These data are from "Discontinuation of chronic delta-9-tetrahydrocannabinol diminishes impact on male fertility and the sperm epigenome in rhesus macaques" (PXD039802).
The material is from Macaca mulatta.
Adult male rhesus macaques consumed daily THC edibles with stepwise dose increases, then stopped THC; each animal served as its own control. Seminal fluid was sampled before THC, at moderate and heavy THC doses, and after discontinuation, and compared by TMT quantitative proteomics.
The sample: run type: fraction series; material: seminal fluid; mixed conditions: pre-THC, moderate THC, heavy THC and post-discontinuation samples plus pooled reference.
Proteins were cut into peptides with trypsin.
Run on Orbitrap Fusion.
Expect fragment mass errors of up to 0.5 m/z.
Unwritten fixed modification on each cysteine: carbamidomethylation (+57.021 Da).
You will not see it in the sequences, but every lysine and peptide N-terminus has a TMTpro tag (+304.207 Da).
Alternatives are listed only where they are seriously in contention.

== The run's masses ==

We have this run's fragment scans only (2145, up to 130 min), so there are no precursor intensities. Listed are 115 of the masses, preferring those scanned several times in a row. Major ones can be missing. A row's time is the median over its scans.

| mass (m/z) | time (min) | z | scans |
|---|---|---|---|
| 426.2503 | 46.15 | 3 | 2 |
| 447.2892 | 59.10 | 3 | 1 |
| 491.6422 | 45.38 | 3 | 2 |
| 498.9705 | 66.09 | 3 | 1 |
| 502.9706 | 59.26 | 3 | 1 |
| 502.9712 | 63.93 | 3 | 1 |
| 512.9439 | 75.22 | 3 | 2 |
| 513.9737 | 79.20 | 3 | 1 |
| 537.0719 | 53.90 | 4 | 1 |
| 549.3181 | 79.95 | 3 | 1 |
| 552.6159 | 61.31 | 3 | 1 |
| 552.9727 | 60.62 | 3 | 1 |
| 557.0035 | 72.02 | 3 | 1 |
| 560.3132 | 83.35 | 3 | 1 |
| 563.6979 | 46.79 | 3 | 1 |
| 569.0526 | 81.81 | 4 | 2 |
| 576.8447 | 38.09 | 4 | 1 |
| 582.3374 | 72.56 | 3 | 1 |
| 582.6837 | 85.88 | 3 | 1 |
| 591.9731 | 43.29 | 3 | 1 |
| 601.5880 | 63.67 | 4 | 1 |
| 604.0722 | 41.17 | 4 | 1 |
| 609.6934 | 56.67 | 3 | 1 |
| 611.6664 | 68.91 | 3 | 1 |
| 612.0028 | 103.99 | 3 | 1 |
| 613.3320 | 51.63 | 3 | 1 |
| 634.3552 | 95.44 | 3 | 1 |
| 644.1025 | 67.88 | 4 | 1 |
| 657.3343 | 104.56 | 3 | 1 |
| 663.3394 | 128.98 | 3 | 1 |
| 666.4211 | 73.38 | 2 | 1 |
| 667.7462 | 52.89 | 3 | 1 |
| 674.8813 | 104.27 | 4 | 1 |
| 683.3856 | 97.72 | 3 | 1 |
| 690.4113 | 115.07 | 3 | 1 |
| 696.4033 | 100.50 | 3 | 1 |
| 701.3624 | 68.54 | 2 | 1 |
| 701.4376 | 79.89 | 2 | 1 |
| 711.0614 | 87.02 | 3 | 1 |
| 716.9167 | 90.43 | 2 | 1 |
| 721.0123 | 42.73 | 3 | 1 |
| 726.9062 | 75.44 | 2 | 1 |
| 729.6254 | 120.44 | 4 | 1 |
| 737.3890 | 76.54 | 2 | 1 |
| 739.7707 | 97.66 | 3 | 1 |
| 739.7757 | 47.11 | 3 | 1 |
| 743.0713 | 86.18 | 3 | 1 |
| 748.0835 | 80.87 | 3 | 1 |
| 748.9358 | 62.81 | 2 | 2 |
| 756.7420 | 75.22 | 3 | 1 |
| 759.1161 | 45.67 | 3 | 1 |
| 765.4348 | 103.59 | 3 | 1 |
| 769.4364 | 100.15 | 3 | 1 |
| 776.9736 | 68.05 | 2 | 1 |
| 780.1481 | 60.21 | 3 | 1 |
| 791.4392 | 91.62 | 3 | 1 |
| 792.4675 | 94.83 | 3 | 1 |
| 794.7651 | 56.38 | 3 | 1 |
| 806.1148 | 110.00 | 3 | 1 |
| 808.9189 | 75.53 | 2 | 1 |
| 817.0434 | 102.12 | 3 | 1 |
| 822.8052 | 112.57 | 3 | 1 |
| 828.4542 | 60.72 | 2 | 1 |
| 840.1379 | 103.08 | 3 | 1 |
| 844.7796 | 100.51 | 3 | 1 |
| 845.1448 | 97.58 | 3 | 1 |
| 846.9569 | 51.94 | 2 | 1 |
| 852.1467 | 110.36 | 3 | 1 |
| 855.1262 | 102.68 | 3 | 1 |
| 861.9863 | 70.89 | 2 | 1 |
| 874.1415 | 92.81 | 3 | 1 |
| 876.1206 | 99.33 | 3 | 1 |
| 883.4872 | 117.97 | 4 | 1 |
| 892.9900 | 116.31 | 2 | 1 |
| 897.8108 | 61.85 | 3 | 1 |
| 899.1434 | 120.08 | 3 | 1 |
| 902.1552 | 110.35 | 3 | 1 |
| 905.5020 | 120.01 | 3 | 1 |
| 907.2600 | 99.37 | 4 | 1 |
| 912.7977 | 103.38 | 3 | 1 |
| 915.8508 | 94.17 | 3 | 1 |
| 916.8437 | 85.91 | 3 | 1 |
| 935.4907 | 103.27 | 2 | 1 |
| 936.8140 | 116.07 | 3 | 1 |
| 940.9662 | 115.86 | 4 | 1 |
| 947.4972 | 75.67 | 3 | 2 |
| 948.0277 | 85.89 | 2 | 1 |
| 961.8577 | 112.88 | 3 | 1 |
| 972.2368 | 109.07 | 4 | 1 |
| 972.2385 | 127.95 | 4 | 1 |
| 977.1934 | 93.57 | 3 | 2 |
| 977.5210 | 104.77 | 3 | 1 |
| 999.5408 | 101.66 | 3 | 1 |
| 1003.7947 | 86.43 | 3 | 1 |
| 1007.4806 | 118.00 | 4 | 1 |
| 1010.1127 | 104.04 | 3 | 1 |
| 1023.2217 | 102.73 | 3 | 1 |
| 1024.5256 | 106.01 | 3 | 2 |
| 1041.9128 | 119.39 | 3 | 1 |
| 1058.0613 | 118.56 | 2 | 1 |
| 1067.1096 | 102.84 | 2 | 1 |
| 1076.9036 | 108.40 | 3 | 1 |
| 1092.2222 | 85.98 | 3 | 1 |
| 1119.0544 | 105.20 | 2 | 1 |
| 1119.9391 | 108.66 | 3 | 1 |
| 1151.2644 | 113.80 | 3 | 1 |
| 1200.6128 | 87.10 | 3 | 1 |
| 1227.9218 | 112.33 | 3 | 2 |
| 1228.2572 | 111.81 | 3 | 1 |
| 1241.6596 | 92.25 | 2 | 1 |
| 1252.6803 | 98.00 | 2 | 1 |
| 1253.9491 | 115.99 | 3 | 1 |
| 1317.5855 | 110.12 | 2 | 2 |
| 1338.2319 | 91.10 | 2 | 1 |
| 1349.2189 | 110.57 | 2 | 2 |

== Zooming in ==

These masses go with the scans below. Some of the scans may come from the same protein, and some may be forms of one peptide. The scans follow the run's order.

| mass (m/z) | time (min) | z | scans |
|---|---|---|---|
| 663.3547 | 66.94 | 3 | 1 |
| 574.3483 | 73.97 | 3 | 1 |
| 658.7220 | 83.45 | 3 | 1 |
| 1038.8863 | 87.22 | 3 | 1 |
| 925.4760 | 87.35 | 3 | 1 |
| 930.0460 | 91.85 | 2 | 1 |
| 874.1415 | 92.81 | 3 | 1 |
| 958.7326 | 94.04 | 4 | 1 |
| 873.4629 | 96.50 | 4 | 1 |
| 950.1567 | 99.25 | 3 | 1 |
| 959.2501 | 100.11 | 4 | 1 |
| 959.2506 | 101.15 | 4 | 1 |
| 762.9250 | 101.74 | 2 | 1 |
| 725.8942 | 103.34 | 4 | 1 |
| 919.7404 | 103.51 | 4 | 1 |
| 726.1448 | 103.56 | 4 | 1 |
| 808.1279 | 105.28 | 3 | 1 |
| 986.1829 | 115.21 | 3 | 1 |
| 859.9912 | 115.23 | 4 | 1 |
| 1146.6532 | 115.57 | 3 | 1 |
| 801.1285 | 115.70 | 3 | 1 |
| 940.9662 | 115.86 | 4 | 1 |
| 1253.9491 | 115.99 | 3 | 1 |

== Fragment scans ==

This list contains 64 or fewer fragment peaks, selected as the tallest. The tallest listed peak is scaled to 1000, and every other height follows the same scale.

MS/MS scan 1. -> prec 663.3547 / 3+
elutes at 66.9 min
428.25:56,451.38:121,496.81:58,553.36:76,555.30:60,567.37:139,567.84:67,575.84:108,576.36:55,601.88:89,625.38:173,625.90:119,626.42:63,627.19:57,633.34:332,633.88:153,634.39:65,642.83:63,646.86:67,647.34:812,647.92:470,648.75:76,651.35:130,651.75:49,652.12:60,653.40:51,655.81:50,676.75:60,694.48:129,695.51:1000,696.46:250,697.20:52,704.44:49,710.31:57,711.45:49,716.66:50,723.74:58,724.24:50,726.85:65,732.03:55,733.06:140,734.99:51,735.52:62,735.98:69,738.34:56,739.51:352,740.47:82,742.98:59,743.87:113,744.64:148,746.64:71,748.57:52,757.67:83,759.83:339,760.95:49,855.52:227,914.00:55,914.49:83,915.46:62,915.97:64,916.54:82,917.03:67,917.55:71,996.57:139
Ions assigned:
ion	m/z
y1+	451.38
y3+	695.51
y4+	855.52
y5++	496.81
y7++	625.38
b4+	739.51
b6+	996.57
b7++	567.37
b8++	647.34
y3+ isotope	696.46
b4+ isotope	740.47
Sequence: TYGLPCHCPFK
P(correct): 99%
Source protein: Ganglioside GM2 activator (GM2A, F6WMW1)

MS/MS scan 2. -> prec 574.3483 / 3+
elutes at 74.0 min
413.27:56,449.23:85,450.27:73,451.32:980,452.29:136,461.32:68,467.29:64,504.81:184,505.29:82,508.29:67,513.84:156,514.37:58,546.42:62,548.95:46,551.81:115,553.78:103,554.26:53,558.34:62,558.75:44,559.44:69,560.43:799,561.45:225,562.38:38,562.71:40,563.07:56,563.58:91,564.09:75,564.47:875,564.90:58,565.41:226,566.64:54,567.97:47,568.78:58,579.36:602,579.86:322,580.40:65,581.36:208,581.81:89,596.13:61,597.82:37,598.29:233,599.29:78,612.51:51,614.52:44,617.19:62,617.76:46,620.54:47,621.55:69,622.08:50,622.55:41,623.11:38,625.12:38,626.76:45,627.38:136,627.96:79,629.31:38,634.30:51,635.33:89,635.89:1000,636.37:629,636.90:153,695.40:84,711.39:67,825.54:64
Ions assigned:
ion	m/z
y1+	451.32
y2+	564.47
y3+	695.40
y5++	449.23
y8++	581.36
b2+	461.32
b3+	560.43
b6+	825.54
b8++	513.84
b9++	579.36
b10++	635.89
b8-H2O++	504.81
y1+ isotope	452.29
b3+ isotope	561.45
Sequence: GVVPPASNMLK
P(correct): 99%
Source protein: Cysteine-rich secretory protein 1 (CRISP1, Q9XSD3)

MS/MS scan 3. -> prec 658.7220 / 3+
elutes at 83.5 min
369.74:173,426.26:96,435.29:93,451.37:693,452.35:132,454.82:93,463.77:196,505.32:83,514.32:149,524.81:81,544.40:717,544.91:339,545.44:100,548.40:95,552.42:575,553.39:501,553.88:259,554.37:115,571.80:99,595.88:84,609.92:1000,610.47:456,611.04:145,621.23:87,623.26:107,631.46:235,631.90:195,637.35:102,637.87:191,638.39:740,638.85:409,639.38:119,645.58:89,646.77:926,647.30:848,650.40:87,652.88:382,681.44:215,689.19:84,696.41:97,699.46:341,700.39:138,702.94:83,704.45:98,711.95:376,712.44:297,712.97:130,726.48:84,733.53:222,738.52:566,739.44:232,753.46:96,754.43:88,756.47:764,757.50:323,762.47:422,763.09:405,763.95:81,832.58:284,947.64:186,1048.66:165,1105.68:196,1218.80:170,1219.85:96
Ions assigned:
ion	m/z
y1+	451.37
y2+	552.42
y3+	699.46
y4+	756.47
y5++	435.29
y6++	463.77
y7++	514.32
y8++	571.80
y9++	621.23
b4+	733.53
b5+	832.58
b6+	947.64
b7+	1048.66
b7++	524.81
b8+	1105.68
b9+	1218.80
b9++	609.92
b10++	638.39
b11++	711.95
b12++	762.47
y3-H2O+	681.44
b8-H2O++	544.40
b11-H2O++	702.94
b12-H2O++	753.46
precursor-H2O+++	652.88
y1+ isotope	452.35
y3+ isotope	700.39
y4+ isotope	757.50
b9+ isotope	1219.85
Sequence: TLTLVDTGIGM[+15.9949]TK
P(correct): 50%
Lower-ranked matches: TLTIVDTGIGM[+15.9949]TK [50%]
Source protein: Heat shock protein 90 alpha family class A member 1 (HSP90AA1, A0A5F8ARZ4)

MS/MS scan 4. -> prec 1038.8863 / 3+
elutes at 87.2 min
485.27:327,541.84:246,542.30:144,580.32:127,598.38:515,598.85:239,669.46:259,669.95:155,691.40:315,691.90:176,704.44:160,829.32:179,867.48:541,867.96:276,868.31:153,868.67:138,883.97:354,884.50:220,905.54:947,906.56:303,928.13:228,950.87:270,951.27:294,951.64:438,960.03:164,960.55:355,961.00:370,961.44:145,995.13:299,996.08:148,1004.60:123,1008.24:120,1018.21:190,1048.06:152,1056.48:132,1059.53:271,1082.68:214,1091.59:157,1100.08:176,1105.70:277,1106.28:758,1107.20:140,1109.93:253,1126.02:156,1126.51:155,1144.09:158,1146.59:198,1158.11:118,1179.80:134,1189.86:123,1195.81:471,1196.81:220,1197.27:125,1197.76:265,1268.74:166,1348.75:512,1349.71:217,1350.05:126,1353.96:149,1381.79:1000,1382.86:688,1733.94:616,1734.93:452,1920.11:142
Ions assigned:
ion	m/z
y2+	580.32
y5+	905.54
y6+	1004.60
y9+	1348.75
y12+	1733.94
y12++	867.48
y13+	1920.11
y13++	960.55
b4+	704.44
b6++	485.27
b7+	1082.68
b7++	541.84
b8+	1195.81
b8++	598.38
b9+	1381.79
b9++	691.40
b12++	883.97
b15++	1056.48
b16++	1105.70
y7-H2O+	1146.59
y14-H2O++	1008.24
y17-H2O++	1197.27
b6-H2O+ or y13-H2O++	951.64
y5+ isotope	906.56
b8+ isotope	1196.81
y9+ isotope	1349.71
b9+ isotope	1382.86
y12+ isotope	1734.93
Sequence: TGLQHQIIWPCQPSCVPLDEK
P(correct): 90%
Source protein: Arylsulfatase B (ARSB, A0A5F8A630)

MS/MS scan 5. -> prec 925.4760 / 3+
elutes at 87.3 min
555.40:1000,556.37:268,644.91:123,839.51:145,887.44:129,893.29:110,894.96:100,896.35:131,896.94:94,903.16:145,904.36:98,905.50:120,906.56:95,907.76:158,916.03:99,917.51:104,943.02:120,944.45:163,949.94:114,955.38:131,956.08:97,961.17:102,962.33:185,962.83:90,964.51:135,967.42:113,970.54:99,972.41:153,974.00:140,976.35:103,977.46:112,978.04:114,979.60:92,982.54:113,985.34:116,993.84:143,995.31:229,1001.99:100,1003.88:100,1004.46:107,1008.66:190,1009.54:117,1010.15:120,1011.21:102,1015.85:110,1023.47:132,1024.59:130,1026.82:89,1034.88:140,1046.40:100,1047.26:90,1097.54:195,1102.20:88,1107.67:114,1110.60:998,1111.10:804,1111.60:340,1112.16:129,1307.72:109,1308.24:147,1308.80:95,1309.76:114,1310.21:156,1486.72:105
Ions assigned:
ion	m/z
y5+	555.40
y9++	644.91
y12++	839.51
y13++	896.94
b6+	982.54
b7+	1097.54
b10+	1486.72
b14++	1110.60
b6-H2O+	964.51
y5+ isotope	556.37
Sequence: LGSFSWDNCDEGKDPAVIR
P(correct): 90%
Source protein: Ganglioside GM2 activator (GM2A, F6WMW1)

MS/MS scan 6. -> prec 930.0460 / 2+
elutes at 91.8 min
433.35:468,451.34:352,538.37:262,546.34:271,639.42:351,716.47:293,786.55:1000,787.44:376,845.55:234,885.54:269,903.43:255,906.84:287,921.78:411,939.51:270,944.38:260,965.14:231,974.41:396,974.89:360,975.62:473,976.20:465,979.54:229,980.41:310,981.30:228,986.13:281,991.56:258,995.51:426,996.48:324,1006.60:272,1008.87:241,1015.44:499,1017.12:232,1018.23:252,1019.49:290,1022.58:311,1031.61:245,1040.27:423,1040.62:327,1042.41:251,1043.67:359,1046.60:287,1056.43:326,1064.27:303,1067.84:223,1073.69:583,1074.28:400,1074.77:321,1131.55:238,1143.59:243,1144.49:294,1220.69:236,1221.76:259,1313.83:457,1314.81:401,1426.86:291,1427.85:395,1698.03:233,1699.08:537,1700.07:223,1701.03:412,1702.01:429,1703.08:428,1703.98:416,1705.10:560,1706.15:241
Ions assigned:
ion	m/z
y1+	451.34
y2+	538.37
y3+	639.42
y4+	786.55
y5+	885.54
y7+	1143.59
y9+	1313.83
y10+	1426.86
b1+	433.35
b2+	546.34
b4+	716.47
b5+	845.55
b7+	1073.69
b8+	1220.69
y4+ isotope	787.44
y9+ isotope	1314.81
Sequence: QLGIEEVFTSK
P(correct): 99%
Source protein: a variant or close relative of Serpin domain-containing protein (EGK_18506, A0A5K1UMZ5)

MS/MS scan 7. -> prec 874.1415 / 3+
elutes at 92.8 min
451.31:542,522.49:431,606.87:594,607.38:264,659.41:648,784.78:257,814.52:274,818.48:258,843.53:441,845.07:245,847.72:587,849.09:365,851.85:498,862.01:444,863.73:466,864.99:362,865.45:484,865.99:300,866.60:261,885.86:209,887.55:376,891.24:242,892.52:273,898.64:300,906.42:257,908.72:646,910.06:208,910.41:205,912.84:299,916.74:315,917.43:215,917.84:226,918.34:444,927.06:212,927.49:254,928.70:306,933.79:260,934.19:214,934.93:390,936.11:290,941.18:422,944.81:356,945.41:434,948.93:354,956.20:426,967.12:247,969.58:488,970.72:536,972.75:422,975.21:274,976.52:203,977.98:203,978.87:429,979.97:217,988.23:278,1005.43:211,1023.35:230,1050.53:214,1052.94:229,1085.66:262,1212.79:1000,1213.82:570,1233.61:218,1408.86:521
Ions assigned:
ion	m/z
y2+	522.49
y3+	659.41
y5+	887.55
y8+	1212.79
b7+	818.48
b12+	1408.86
b19++	1085.66
b17-H2O++	972.75
y1+ or a2+	451.31
y8+ isotope	1213.82
Sequence: SSGGPGAGLCLFPLDEVHAK
P(correct): 90%
Source protein: Plexin-B2 (PLXNB2, F7E8S5)

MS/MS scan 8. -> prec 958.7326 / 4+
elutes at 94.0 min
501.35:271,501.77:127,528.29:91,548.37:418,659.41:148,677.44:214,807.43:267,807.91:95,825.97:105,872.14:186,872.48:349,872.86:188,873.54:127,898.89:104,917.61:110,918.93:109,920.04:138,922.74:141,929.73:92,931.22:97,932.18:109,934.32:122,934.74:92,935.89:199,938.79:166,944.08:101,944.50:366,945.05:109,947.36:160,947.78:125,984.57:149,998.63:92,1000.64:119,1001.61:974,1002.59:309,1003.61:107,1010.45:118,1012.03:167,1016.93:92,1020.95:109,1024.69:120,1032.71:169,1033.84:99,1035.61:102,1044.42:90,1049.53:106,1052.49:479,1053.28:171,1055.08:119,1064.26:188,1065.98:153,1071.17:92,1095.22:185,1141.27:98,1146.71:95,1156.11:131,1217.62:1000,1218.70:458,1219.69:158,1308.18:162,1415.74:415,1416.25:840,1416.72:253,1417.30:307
Ions assigned:
ion	m/z
y2+	548.37
y3+	677.44
y6+	1001.61
y6++	501.35
y12++	1000.64
y13++	1044.42
y18+++	872.48
b7+	1217.62
b12++	872.86
b19++	1415.74
y3-H2O+	659.41
y6-NH3+	984.57
b15-H2O++	1024.69
y6+ isotope	1002.59
b7+ isotope	1218.70
Sequence: LFDYCDVPQCAASSFDCGKPQVEPK isolated at M+1
P(correct): 75%
Lower-ranked matches: LFDYCDVPQ[+0.9840]CAASSFDCGKPQVEPK [15%]
Source protein: Plasminogen (PLG, P12545)

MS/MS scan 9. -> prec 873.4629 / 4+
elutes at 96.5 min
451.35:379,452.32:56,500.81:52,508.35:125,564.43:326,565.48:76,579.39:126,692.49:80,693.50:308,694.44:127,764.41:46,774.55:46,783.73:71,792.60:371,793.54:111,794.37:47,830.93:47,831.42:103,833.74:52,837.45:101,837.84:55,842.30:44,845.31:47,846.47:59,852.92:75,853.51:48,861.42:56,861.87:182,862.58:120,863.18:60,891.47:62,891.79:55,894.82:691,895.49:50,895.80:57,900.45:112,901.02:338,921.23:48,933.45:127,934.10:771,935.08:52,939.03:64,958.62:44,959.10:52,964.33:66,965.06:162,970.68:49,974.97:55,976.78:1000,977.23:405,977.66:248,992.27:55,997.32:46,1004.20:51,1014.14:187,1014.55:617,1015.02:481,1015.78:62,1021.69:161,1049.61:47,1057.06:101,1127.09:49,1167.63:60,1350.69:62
Ions assigned:
ion	m/z
y1+	451.35
y2+	564.43
y3+	693.50
y4+	792.60
y14++	1015.02
y18+++	831.42
b4+	764.41
b6++	500.81
b20+++	900.45
b22+++	976.78
y4-H2O+	774.55
y1+ isotope	452.32
y2+ isotope	565.48
y3+ isotope	694.44
y4+ isotope	793.54
Sequence: MSLQHVTTPYFRDEELSCTVVELK
P(correct): 90%
Source protein: Serpin domain-containing protein (EGK_18506, A0A5K1UMZ5)

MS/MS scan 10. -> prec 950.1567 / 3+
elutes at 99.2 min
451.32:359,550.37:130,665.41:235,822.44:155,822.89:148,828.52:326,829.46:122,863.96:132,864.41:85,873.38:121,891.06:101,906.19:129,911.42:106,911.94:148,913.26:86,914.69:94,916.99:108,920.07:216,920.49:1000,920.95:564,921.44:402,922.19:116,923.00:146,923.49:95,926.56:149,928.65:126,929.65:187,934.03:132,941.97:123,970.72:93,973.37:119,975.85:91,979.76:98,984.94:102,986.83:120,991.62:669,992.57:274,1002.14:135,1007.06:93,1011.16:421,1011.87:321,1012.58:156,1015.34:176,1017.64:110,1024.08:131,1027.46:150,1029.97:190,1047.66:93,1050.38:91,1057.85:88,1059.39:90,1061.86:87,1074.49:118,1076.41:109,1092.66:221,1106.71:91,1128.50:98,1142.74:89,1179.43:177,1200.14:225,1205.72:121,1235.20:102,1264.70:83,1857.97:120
Ions assigned:
ion	m/z
y1+	451.32
y2+	550.37
y3+	665.41
y4+	828.52
y5+	991.62
y7+	1205.72
y12++	911.94
b7+	1027.46
b12++	822.44
b13++	873.38
b14+	1857.97
b14++	929.65
b15++	1011.16
b16++	1092.66
b13-H2O++	863.96
b14-H2O++	920.49
b15-H2O++	1002.14
y4+ isotope	829.46
y5+ isotope	992.57
Sequence: CTISSSSPCM[+15.9949]VITIYYDVK
P(correct): 90%
Source protein: Casein kinase II subunit beta (CSNK2B, F7BB46)

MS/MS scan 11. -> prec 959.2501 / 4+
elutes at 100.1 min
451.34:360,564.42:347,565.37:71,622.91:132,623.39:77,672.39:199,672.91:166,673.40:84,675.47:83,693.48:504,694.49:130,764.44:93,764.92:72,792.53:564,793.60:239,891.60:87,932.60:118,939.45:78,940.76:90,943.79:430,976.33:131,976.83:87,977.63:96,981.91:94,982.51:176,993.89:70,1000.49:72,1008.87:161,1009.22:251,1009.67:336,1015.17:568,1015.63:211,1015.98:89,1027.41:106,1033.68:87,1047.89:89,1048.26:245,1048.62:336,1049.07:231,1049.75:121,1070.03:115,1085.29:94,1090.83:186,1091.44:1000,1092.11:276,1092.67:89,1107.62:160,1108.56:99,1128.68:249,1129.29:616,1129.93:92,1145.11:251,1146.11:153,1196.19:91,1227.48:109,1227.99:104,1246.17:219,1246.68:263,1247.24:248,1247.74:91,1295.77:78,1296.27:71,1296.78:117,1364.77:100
Compared with scan 9, the neutral mass is about 343.15 Da heavier. Shared peaks include that scan's y1+, y2+, y3+, y4+ and y14++. Shifted by that mass, divided by the ion's charge: that scan's b4+ to 1107.62 (b7+ here), b6++ to 672.39 (b9++ here).
Ions assigned:
ion	m/z
y1+	451.34
y2+	564.42
y3+	693.48
y4+	792.53
y5+	891.60
y14++	1015.17
y16++	1145.11
y18++	1246.17
y19++	1295.77
b7+	1107.62
b8++	622.91
b9++	672.39
y3-H2O+	675.47
y2+ isotope	565.37
y3+ isotope	694.49
y4+ isotope	793.60
b7+ isotope	1108.56
Sequence: VPMM[+15.9949]SLQHVTTPYFRDEELSCTVVELK
P(correct): 50%
Lower-ranked matches: VPM[+15.9949]MSLQHVTTPYFRDEELSCTVVELK [40%]
Source protein: Serpin domain-containing protein (EGK_18506, A0A5K1UMZ5)

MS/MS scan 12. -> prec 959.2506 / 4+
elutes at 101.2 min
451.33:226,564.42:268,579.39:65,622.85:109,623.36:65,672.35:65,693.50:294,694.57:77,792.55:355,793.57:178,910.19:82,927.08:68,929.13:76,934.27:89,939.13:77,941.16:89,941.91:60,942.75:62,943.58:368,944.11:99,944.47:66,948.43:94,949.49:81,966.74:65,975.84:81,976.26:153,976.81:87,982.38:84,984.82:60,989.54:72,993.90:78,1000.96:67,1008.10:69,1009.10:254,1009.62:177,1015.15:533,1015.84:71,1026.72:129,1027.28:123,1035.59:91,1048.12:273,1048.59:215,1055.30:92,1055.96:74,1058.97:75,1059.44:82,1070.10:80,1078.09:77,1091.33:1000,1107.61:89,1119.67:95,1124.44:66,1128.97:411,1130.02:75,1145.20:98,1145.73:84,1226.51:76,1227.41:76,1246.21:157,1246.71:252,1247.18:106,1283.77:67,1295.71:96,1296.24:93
Ions assigned:
ion	m/z
y1+	451.33
y2+	564.42
y3+	693.50
y4+	792.55
y14++	1015.15
y16++	1145.20
y18++	1246.21
y19++	1295.71
y20+++	910.19
b7+	1107.61
b8++	622.85
b9++	672.35
b15++	1055.30
b21+++	948.43
b24+++	1048.12
b25+++	1091.33
b26+++	1128.97
y3+ isotope	694.57
y4+ isotope	793.57
Sequence: VPMM[+15.9949]SLQHVTTPYFRDEELSCTVVELK
P(correct): 50%
Lower-ranked matches: VPM[+15.9949]MSLQHVTTPYFRDEELSCTVVELK [40%]
Source protein: Serpin domain-containing protein (EGK_18506, A0A5K1UMZ5)

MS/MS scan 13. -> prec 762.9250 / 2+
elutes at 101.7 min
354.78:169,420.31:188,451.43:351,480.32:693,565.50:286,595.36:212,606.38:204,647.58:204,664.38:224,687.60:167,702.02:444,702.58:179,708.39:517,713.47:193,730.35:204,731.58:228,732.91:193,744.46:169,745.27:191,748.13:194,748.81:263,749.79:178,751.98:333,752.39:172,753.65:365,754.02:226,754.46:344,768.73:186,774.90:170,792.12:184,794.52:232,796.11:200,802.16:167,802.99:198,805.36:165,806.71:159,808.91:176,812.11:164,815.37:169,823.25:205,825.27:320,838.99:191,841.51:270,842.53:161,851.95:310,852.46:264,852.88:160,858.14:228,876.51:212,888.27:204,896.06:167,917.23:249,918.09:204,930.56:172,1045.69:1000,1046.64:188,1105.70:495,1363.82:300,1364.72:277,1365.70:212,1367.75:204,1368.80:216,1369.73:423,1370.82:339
Ions assigned:
ion	m/z
y4+	480.32
y5+	595.36
y6+	708.39
y6++	354.78
y10+	1105.70
b1+	420.31
b3+	647.58
b6+	930.56
b7+	1045.69
precursor-H2O++	753.65
b7+ isotope	1046.64
Sequence: DINGLIDAFSR
P(correct): 95%
Source protein: VWFA domain-containing protein (LOC715292, F6Q2F7)

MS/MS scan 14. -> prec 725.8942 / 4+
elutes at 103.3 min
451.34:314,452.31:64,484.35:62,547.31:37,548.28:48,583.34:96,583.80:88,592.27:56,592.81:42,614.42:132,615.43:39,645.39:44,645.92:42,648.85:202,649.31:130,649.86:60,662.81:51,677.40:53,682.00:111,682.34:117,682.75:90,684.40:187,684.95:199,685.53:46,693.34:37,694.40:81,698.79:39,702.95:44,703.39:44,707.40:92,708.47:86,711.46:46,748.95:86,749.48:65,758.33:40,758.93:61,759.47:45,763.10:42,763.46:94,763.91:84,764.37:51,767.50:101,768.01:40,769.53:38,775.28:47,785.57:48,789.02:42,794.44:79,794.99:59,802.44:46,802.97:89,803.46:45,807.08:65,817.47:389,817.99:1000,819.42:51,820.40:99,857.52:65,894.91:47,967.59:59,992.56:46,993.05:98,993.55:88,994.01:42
Ions assigned:
ion	m/z
y1+	451.34
y2+	614.42
y4+	857.52
y7++	767.50
y8++	802.97
b3+	707.40
b4+	820.40
b8++	648.85
b9++	684.40
b10++	748.95
y1+ isotope	452.31
y2+ isotope	615.43
Sequence: CLELFSELAEDKENYK
P(correct): 99%
Source protein: a variant or close relative of Heat shock protein 90 alpha family class A member 1 (HSP90AA1, A0A5F8ARZ4)

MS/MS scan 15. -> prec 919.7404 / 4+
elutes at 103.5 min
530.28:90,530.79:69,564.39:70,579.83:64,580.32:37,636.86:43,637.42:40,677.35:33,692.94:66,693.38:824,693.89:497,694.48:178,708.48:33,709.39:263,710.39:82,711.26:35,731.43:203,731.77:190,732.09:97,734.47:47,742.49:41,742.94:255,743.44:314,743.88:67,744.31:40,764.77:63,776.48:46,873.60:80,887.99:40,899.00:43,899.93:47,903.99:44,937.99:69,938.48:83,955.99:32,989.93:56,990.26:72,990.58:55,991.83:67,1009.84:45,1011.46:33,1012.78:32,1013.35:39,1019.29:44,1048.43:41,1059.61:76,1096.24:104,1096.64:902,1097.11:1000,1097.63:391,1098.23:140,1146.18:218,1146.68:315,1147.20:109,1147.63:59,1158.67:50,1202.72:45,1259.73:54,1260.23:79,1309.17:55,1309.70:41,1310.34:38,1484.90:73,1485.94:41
Ions assigned:
ion	m/z
y16++	938.48
y19++	1096.64
y19+++	731.43
y20++	1146.18
y21++	1202.72
y22++	1259.73
y23++	1309.17
y23+++	873.60
b4+	709.39
b8+	1059.61
b8++	530.28
b9+	1158.67
b12+	1484.90
b12++	742.94
y4-H2O+	776.48
b11++ or y18-H2O+++	693.38
b4+ isotope	710.39
b12+ isotope	1485.94
Sequence: EAGFPPGVVNIVPGYGPTAGAAISSHMDIDK
P(correct): 90%
Source protein: aldehyde dehydrogenase (NAD(+)) (ALDH1A1, A0A5F7ZL92)

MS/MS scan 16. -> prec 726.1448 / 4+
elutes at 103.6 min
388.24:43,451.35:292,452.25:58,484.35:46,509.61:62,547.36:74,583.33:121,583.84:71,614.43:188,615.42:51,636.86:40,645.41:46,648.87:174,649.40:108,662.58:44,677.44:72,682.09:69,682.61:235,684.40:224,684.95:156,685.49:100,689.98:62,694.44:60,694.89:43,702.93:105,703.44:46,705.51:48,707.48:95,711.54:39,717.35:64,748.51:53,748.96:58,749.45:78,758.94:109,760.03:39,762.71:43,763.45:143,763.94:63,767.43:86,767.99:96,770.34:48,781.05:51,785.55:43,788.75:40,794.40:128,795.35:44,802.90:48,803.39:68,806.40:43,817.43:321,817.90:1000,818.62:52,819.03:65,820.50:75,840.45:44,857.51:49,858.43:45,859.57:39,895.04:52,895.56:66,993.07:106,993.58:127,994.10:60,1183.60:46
Ions assigned:
ion	m/z
y1+	451.35
y2+	614.43
y4+	857.51
y6++	702.93
y7++	767.43
b3+	707.48
b4+	820.50
b7+	1183.60
b8++	648.87
b9++	684.40
b10++	748.96
y1+ isotope	452.25
y2+ isotope	615.42
Sequence: CLELFSELAEDKENYK isolated at M+1
P(correct): 85%
Source protein: a variant or close relative of Heat shock protein 90 alpha family class A member 1 (HSP90AA1, A0A5F8ARZ4)

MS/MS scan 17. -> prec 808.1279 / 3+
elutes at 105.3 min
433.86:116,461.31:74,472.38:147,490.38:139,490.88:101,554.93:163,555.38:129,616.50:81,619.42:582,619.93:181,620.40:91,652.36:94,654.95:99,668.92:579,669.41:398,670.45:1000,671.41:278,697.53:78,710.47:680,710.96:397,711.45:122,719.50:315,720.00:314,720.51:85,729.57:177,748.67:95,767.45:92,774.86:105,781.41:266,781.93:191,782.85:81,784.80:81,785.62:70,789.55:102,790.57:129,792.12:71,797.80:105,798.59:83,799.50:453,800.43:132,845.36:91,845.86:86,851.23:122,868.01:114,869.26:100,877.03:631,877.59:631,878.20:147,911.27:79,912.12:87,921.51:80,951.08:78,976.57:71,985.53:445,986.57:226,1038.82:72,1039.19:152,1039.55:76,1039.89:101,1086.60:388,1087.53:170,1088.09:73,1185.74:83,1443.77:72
Ions assigned:
ion	m/z
y4+	472.38
y6+	670.45
y7+	799.50
y8+	985.53
y9+	1086.60
y10+	1185.74
y12+	1443.77
b3+	616.50
b4+	729.57
b5++	433.86
b6++	490.38
b7++	554.93
b8++	619.42
b9++	668.92
b10++	719.50
b12++	877.03
y6-H2O+	652.36
y7-H2O+	781.41
b10-H2O++	710.47
b12-H2O++	868.01
y6+ isotope	671.41
y7+ isotope	800.43
y8+ isotope	986.57
y9+ isotope	1087.53
Sequence: LVVLHLEEVTWEPTPSLR
P(correct): 99%
Source protein: Muellerian-inhibiting factor (AMH, A0A5F8A0I7)

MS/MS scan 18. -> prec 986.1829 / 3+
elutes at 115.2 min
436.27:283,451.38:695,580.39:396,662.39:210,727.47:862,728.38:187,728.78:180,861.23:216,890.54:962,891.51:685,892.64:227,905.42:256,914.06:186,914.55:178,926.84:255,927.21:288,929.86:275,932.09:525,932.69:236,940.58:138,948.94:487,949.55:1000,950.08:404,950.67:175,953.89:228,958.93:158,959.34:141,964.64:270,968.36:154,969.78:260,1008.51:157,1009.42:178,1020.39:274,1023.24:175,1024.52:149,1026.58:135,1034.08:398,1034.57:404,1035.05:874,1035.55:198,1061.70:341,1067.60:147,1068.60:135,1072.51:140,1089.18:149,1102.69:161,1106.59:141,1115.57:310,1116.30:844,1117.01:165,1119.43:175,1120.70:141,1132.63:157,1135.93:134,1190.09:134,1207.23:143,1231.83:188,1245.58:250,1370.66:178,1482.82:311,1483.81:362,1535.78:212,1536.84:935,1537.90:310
Ions assigned:
ion	m/z
y1+	451.38
y2+	580.39
y3+	727.47
y4+	890.54
y13++	926.84
b3+	662.39
b10+	1482.82
b14++	948.94
b16++	1034.08
b17++	1115.57
b17-H2O++	1106.59
y3+ isotope	728.38
y4+ isotope	891.51
Sequence: ELDPTNMTYITNQAAVYFEK
P(correct): 90%
Source protein: Stress-induced-phosphoprotein 1 (STIP1, A0A5K1V0H5)

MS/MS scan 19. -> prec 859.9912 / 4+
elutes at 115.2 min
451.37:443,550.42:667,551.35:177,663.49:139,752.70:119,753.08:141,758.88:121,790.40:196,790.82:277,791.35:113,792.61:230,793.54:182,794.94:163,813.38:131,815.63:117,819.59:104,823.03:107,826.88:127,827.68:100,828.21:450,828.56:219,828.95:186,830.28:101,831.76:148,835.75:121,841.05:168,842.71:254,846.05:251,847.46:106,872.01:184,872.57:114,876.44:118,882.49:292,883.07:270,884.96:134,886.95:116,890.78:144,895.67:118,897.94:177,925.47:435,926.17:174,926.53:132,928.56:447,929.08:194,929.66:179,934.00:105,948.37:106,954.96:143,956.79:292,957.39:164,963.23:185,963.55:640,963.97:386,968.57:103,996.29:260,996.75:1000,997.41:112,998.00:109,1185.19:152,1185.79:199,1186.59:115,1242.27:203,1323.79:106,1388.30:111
Ions assigned:
ion	m/z
y1+	451.37
y2+	550.42
y3+	663.49
y4+	792.61
y22+++	963.97
b4+	813.38
b9++	815.63
b10++	872.01
b11++	928.56
b12++	957.39
b18++	1185.19
y2+ isotope	551.35
Sequence: EDYTGKDVLILGGGDGGILYEIVK
P(correct): 99%
Source protein: Spermine synthase (SMS, H9FYS7)

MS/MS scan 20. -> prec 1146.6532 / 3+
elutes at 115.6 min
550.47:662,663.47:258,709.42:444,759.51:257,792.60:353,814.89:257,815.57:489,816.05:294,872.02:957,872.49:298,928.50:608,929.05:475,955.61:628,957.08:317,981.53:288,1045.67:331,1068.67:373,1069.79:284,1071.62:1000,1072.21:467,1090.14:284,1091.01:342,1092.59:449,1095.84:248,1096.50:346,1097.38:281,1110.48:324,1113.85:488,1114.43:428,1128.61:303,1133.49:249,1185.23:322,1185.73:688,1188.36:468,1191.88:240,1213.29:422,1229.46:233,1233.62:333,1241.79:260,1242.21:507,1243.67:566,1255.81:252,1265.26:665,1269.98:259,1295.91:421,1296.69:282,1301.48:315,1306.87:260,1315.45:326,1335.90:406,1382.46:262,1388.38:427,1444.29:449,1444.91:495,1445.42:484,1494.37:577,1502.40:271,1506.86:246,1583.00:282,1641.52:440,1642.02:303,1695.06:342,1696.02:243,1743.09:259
Ions assigned:
ion	m/z
y2+	550.47
y3+	663.47
y4+	792.60
y5+	955.61
y6+	1068.67
y9+	1295.91
y14+	1695.06
y23++	1502.40
b7++	709.42
b9++	815.57
b10+	1743.09
b10++	872.02
b11++	928.50
b12++	957.08
b15++	1071.62
b17++	1128.61
b18++	1185.23
b19++	1241.79
b22++	1444.29
y12-H2O+	1506.86
y6+ isotope	1069.79
y14+ isotope	1696.02
Sequence: EDYTGKDVLILGGGDGGILYEIVK isolated at M+1
P(correct): 99%
Source protein: Spermine synthase (SMS, H9FYS7)

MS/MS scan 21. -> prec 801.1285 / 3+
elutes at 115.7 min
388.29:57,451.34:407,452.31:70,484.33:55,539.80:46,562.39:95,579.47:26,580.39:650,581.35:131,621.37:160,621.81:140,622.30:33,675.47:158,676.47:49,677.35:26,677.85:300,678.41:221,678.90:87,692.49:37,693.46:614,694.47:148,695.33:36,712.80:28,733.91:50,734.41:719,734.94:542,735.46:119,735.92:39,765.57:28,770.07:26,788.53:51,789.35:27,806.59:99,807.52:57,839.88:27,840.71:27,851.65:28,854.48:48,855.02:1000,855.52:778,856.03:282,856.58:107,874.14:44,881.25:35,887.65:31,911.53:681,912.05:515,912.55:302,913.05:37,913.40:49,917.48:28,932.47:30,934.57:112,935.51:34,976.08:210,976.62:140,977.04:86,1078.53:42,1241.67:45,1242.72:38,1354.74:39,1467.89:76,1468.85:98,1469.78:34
Ions assigned:
ion	m/z
y1+	451.34
y2+	580.39
y3+	693.46
y4+	806.59
y5+	934.57
y12++	854.48
b1+	452.31
b7+	1078.53
b7++	539.80
b8+	1241.67
b8++	621.37
b9+	1354.74
b9++	677.85
b10+	1467.89
b10++	734.41
b13++	911.53
y2-H2O+	562.39
y3-H2O+	675.47
y4-H2O+	788.53
y2+ isotope	581.35
y4-H2O+ isotope	789.35
y4+ isotope	807.52
y5+ isotope	935.51
b8+ isotope	1242.72
Sequence: M[+15.9949]NQAAELYLIQIIEK
P(correct): 99%
Source protein: VWFA domain-containing protein (LOC715292, F6Q2F7)

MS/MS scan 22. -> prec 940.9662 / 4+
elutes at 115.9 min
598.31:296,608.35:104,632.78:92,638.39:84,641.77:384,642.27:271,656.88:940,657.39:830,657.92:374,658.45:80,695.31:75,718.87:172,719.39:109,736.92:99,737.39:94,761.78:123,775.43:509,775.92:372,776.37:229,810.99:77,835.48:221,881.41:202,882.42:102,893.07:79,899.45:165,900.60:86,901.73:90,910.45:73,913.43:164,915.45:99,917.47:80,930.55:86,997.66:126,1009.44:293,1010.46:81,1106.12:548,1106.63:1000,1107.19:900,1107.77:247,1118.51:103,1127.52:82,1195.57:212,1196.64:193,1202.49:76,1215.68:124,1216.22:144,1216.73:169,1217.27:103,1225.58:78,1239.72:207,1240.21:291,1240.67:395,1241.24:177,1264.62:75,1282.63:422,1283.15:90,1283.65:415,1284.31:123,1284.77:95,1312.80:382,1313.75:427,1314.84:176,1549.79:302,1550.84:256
Ions assigned:
ion	m/z
y7+	835.48
y10+	1118.51
y11+	1215.68
y11++	608.35
y12+	1312.80
y12++	656.88
y13++	736.92
y20++	1106.12
y23++	1239.72
y24++	1283.15
b3+	695.31
b5+	881.41
b6+	1009.44
b7+	1195.57
b8+	1282.63
b11+	1549.79
b11++	775.43
y8-NH3+	917.47
b5+ isotope	882.42
b6+ isotope	1010.46
b7+ isotope	1196.64
b11+ isotope	1550.84
Sequence: CTEEGQWSPGIPVCAPITCPPPSVPMFATLR isolated at M+1
P(correct): 40%
Source protein: Beta-2-glycoprotein 1 (APOH, F6UM69), if the peptide is right

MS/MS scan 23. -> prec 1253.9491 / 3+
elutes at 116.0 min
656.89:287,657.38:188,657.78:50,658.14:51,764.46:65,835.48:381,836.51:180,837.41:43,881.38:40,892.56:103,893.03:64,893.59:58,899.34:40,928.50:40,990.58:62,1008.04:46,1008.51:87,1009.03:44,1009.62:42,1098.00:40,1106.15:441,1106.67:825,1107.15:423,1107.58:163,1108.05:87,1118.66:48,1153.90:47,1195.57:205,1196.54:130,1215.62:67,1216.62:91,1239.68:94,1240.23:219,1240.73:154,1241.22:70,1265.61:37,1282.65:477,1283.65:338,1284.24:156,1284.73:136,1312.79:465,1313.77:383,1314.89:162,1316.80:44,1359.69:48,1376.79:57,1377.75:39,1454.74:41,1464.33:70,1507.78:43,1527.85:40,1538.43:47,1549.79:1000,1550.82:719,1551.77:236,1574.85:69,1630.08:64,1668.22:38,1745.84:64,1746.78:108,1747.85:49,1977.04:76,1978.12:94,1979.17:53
Ions assigned:
ion	m/z
y7+	835.48
y10+	1118.66
y12+	1312.79
y12++	656.89
y16++	892.56
y18++	1008.04
y20++	1106.15
y23++	1239.68
b5+	881.38
b7+	1195.57
b8+	1282.65
b11+	1549.79
b13+	1745.84
b15+	1977.04
b8-NH3+	1265.61
y7+ isotope	836.51
b7+ isotope	1196.54
b8+ isotope	1283.65
y12+ isotope	1313.77
b11+ isotope	1550.82
b15+ isotope	1978.12
Sequence: CTEEGQWSPGIPVCAPITCPPPSVPMFATLR
P(correct): 90%
Source protein: Beta-2-glycoprotein 1 (APOH, F6UM69)

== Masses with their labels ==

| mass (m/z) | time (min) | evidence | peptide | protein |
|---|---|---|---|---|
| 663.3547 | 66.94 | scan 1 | TYGLPCHCPFK | GM2A |
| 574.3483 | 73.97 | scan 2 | GVVPPASNMLK | CRISP1 |
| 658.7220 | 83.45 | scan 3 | TLTLVDTGIGM[+15.9949]TK (I or L uncertain) | HSP90AA1 |
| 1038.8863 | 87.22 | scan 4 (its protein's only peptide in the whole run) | TGLQHQIIWPCQPSCVPLDEK | ARSB (rests on one peptide) |
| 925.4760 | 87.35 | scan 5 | LGSFSWDNCDEGKDPAVIR | GM2A |
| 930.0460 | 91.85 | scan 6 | QLGIEEVFTSK | a variant or close relative of Serpin domain-containing protein (A0A5K1UMZ5) |
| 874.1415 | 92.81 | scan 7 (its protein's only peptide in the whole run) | SSGGPGAGLCLFPLDEVHAK | PLXNB2 (rests on one peptide) |
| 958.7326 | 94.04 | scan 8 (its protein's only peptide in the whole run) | LFDYCDVPQCAASSFDCGKPQVEPK isolated at M+1 (uncertain) | PLG (rests on one peptide) |
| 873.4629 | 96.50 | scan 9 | MSLQHVTTPYFRDEELSCTVVELK | Serpin domain-containing protein (A0A5K1UMZ5) |
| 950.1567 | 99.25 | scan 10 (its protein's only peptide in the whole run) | CTISSSSPCM[+15.9949]VITIYYDVK | CSNK2B (rests on one peptide) |
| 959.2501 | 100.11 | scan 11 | VPMM[+15.9949]SLQHVTTPYFRDEELSCTVVELK (site uncertain) | Serpin domain-containing protein (A0A5K1UMZ5) |
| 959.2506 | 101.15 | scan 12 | VPMM[+15.9949]SLQHVTTPYFRDEELSCTVVELK (site uncertain) | Serpin domain-containing protein (A0A5K1UMZ5) |
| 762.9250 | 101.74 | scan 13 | DINGLIDAFSR | VWFA domain-containing protein (F6Q2F7) |
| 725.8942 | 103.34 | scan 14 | CLELFSELAEDKENYK | a variant or close relative of HSP90AA1 |
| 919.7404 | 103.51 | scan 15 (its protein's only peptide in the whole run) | EAGFPPGVVNIVPGYGPTAGAAISSHMDIDK | ALDH1A1 (rests on one peptide) |
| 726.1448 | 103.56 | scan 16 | CLELFSELAEDKENYK isolated at M+1 | a variant or close relative of HSP90AA1 |
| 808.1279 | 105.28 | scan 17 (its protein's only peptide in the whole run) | LVVLHLEEVTWEPTPSLR | AMH (rests on one peptide) |
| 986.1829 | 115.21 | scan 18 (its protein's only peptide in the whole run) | ELDPTNMTYITNQAAVYFEK | STIP1 (rests on one peptide) |
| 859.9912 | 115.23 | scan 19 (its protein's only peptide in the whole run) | EDYTGKDVLILGGGDGGILYEIVK | SMS (rests on one peptide) |
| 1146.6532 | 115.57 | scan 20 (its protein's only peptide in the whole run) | EDYTGKDVLILGGGDGGILYEIVK isolated at M+1 | SMS (rests on one peptide) |
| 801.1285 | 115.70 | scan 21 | M[+15.9949]NQAAELYLIQIIEK | VWFA domain-containing protein (F6Q2F7) |
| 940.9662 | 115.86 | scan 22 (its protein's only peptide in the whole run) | CTEEGQWSPGIPVCAPITCPPPSVPMFATLR isolated at M+1 (only a guess) | APOH, if the peptide is right (rests on one peptide) |
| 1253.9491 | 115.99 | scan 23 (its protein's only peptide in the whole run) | CTEEGQWSPGIPVCAPITCPPPSVPMFATLR | APOH (rests on one peptide) |

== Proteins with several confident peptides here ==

- Scans 1 and 5: 2 peptides of Ganglioside GM2 activator (GM2A, F6WMW1). These scans cover residues 65-83 and 165-175 of its 227 residues.
- Scans 3, 14 and 16: 2 peptides of Heat shock protein 90 alpha family class A member 1 (HSP90AA1, A0A5F8ARZ4) or of its close relatives.
- Scans 6, 9, 11 and 12: 3 peptides of Serpin domain-containing protein (EGK_18506, A0A5K1UMZ5) or of its close relatives.
- Scans 13 and 21: 2 peptides of VWFA domain-containing protein (LOC715292, F6Q2F7). These scans cover residues 370-384 and 507-517 of its 944 residues.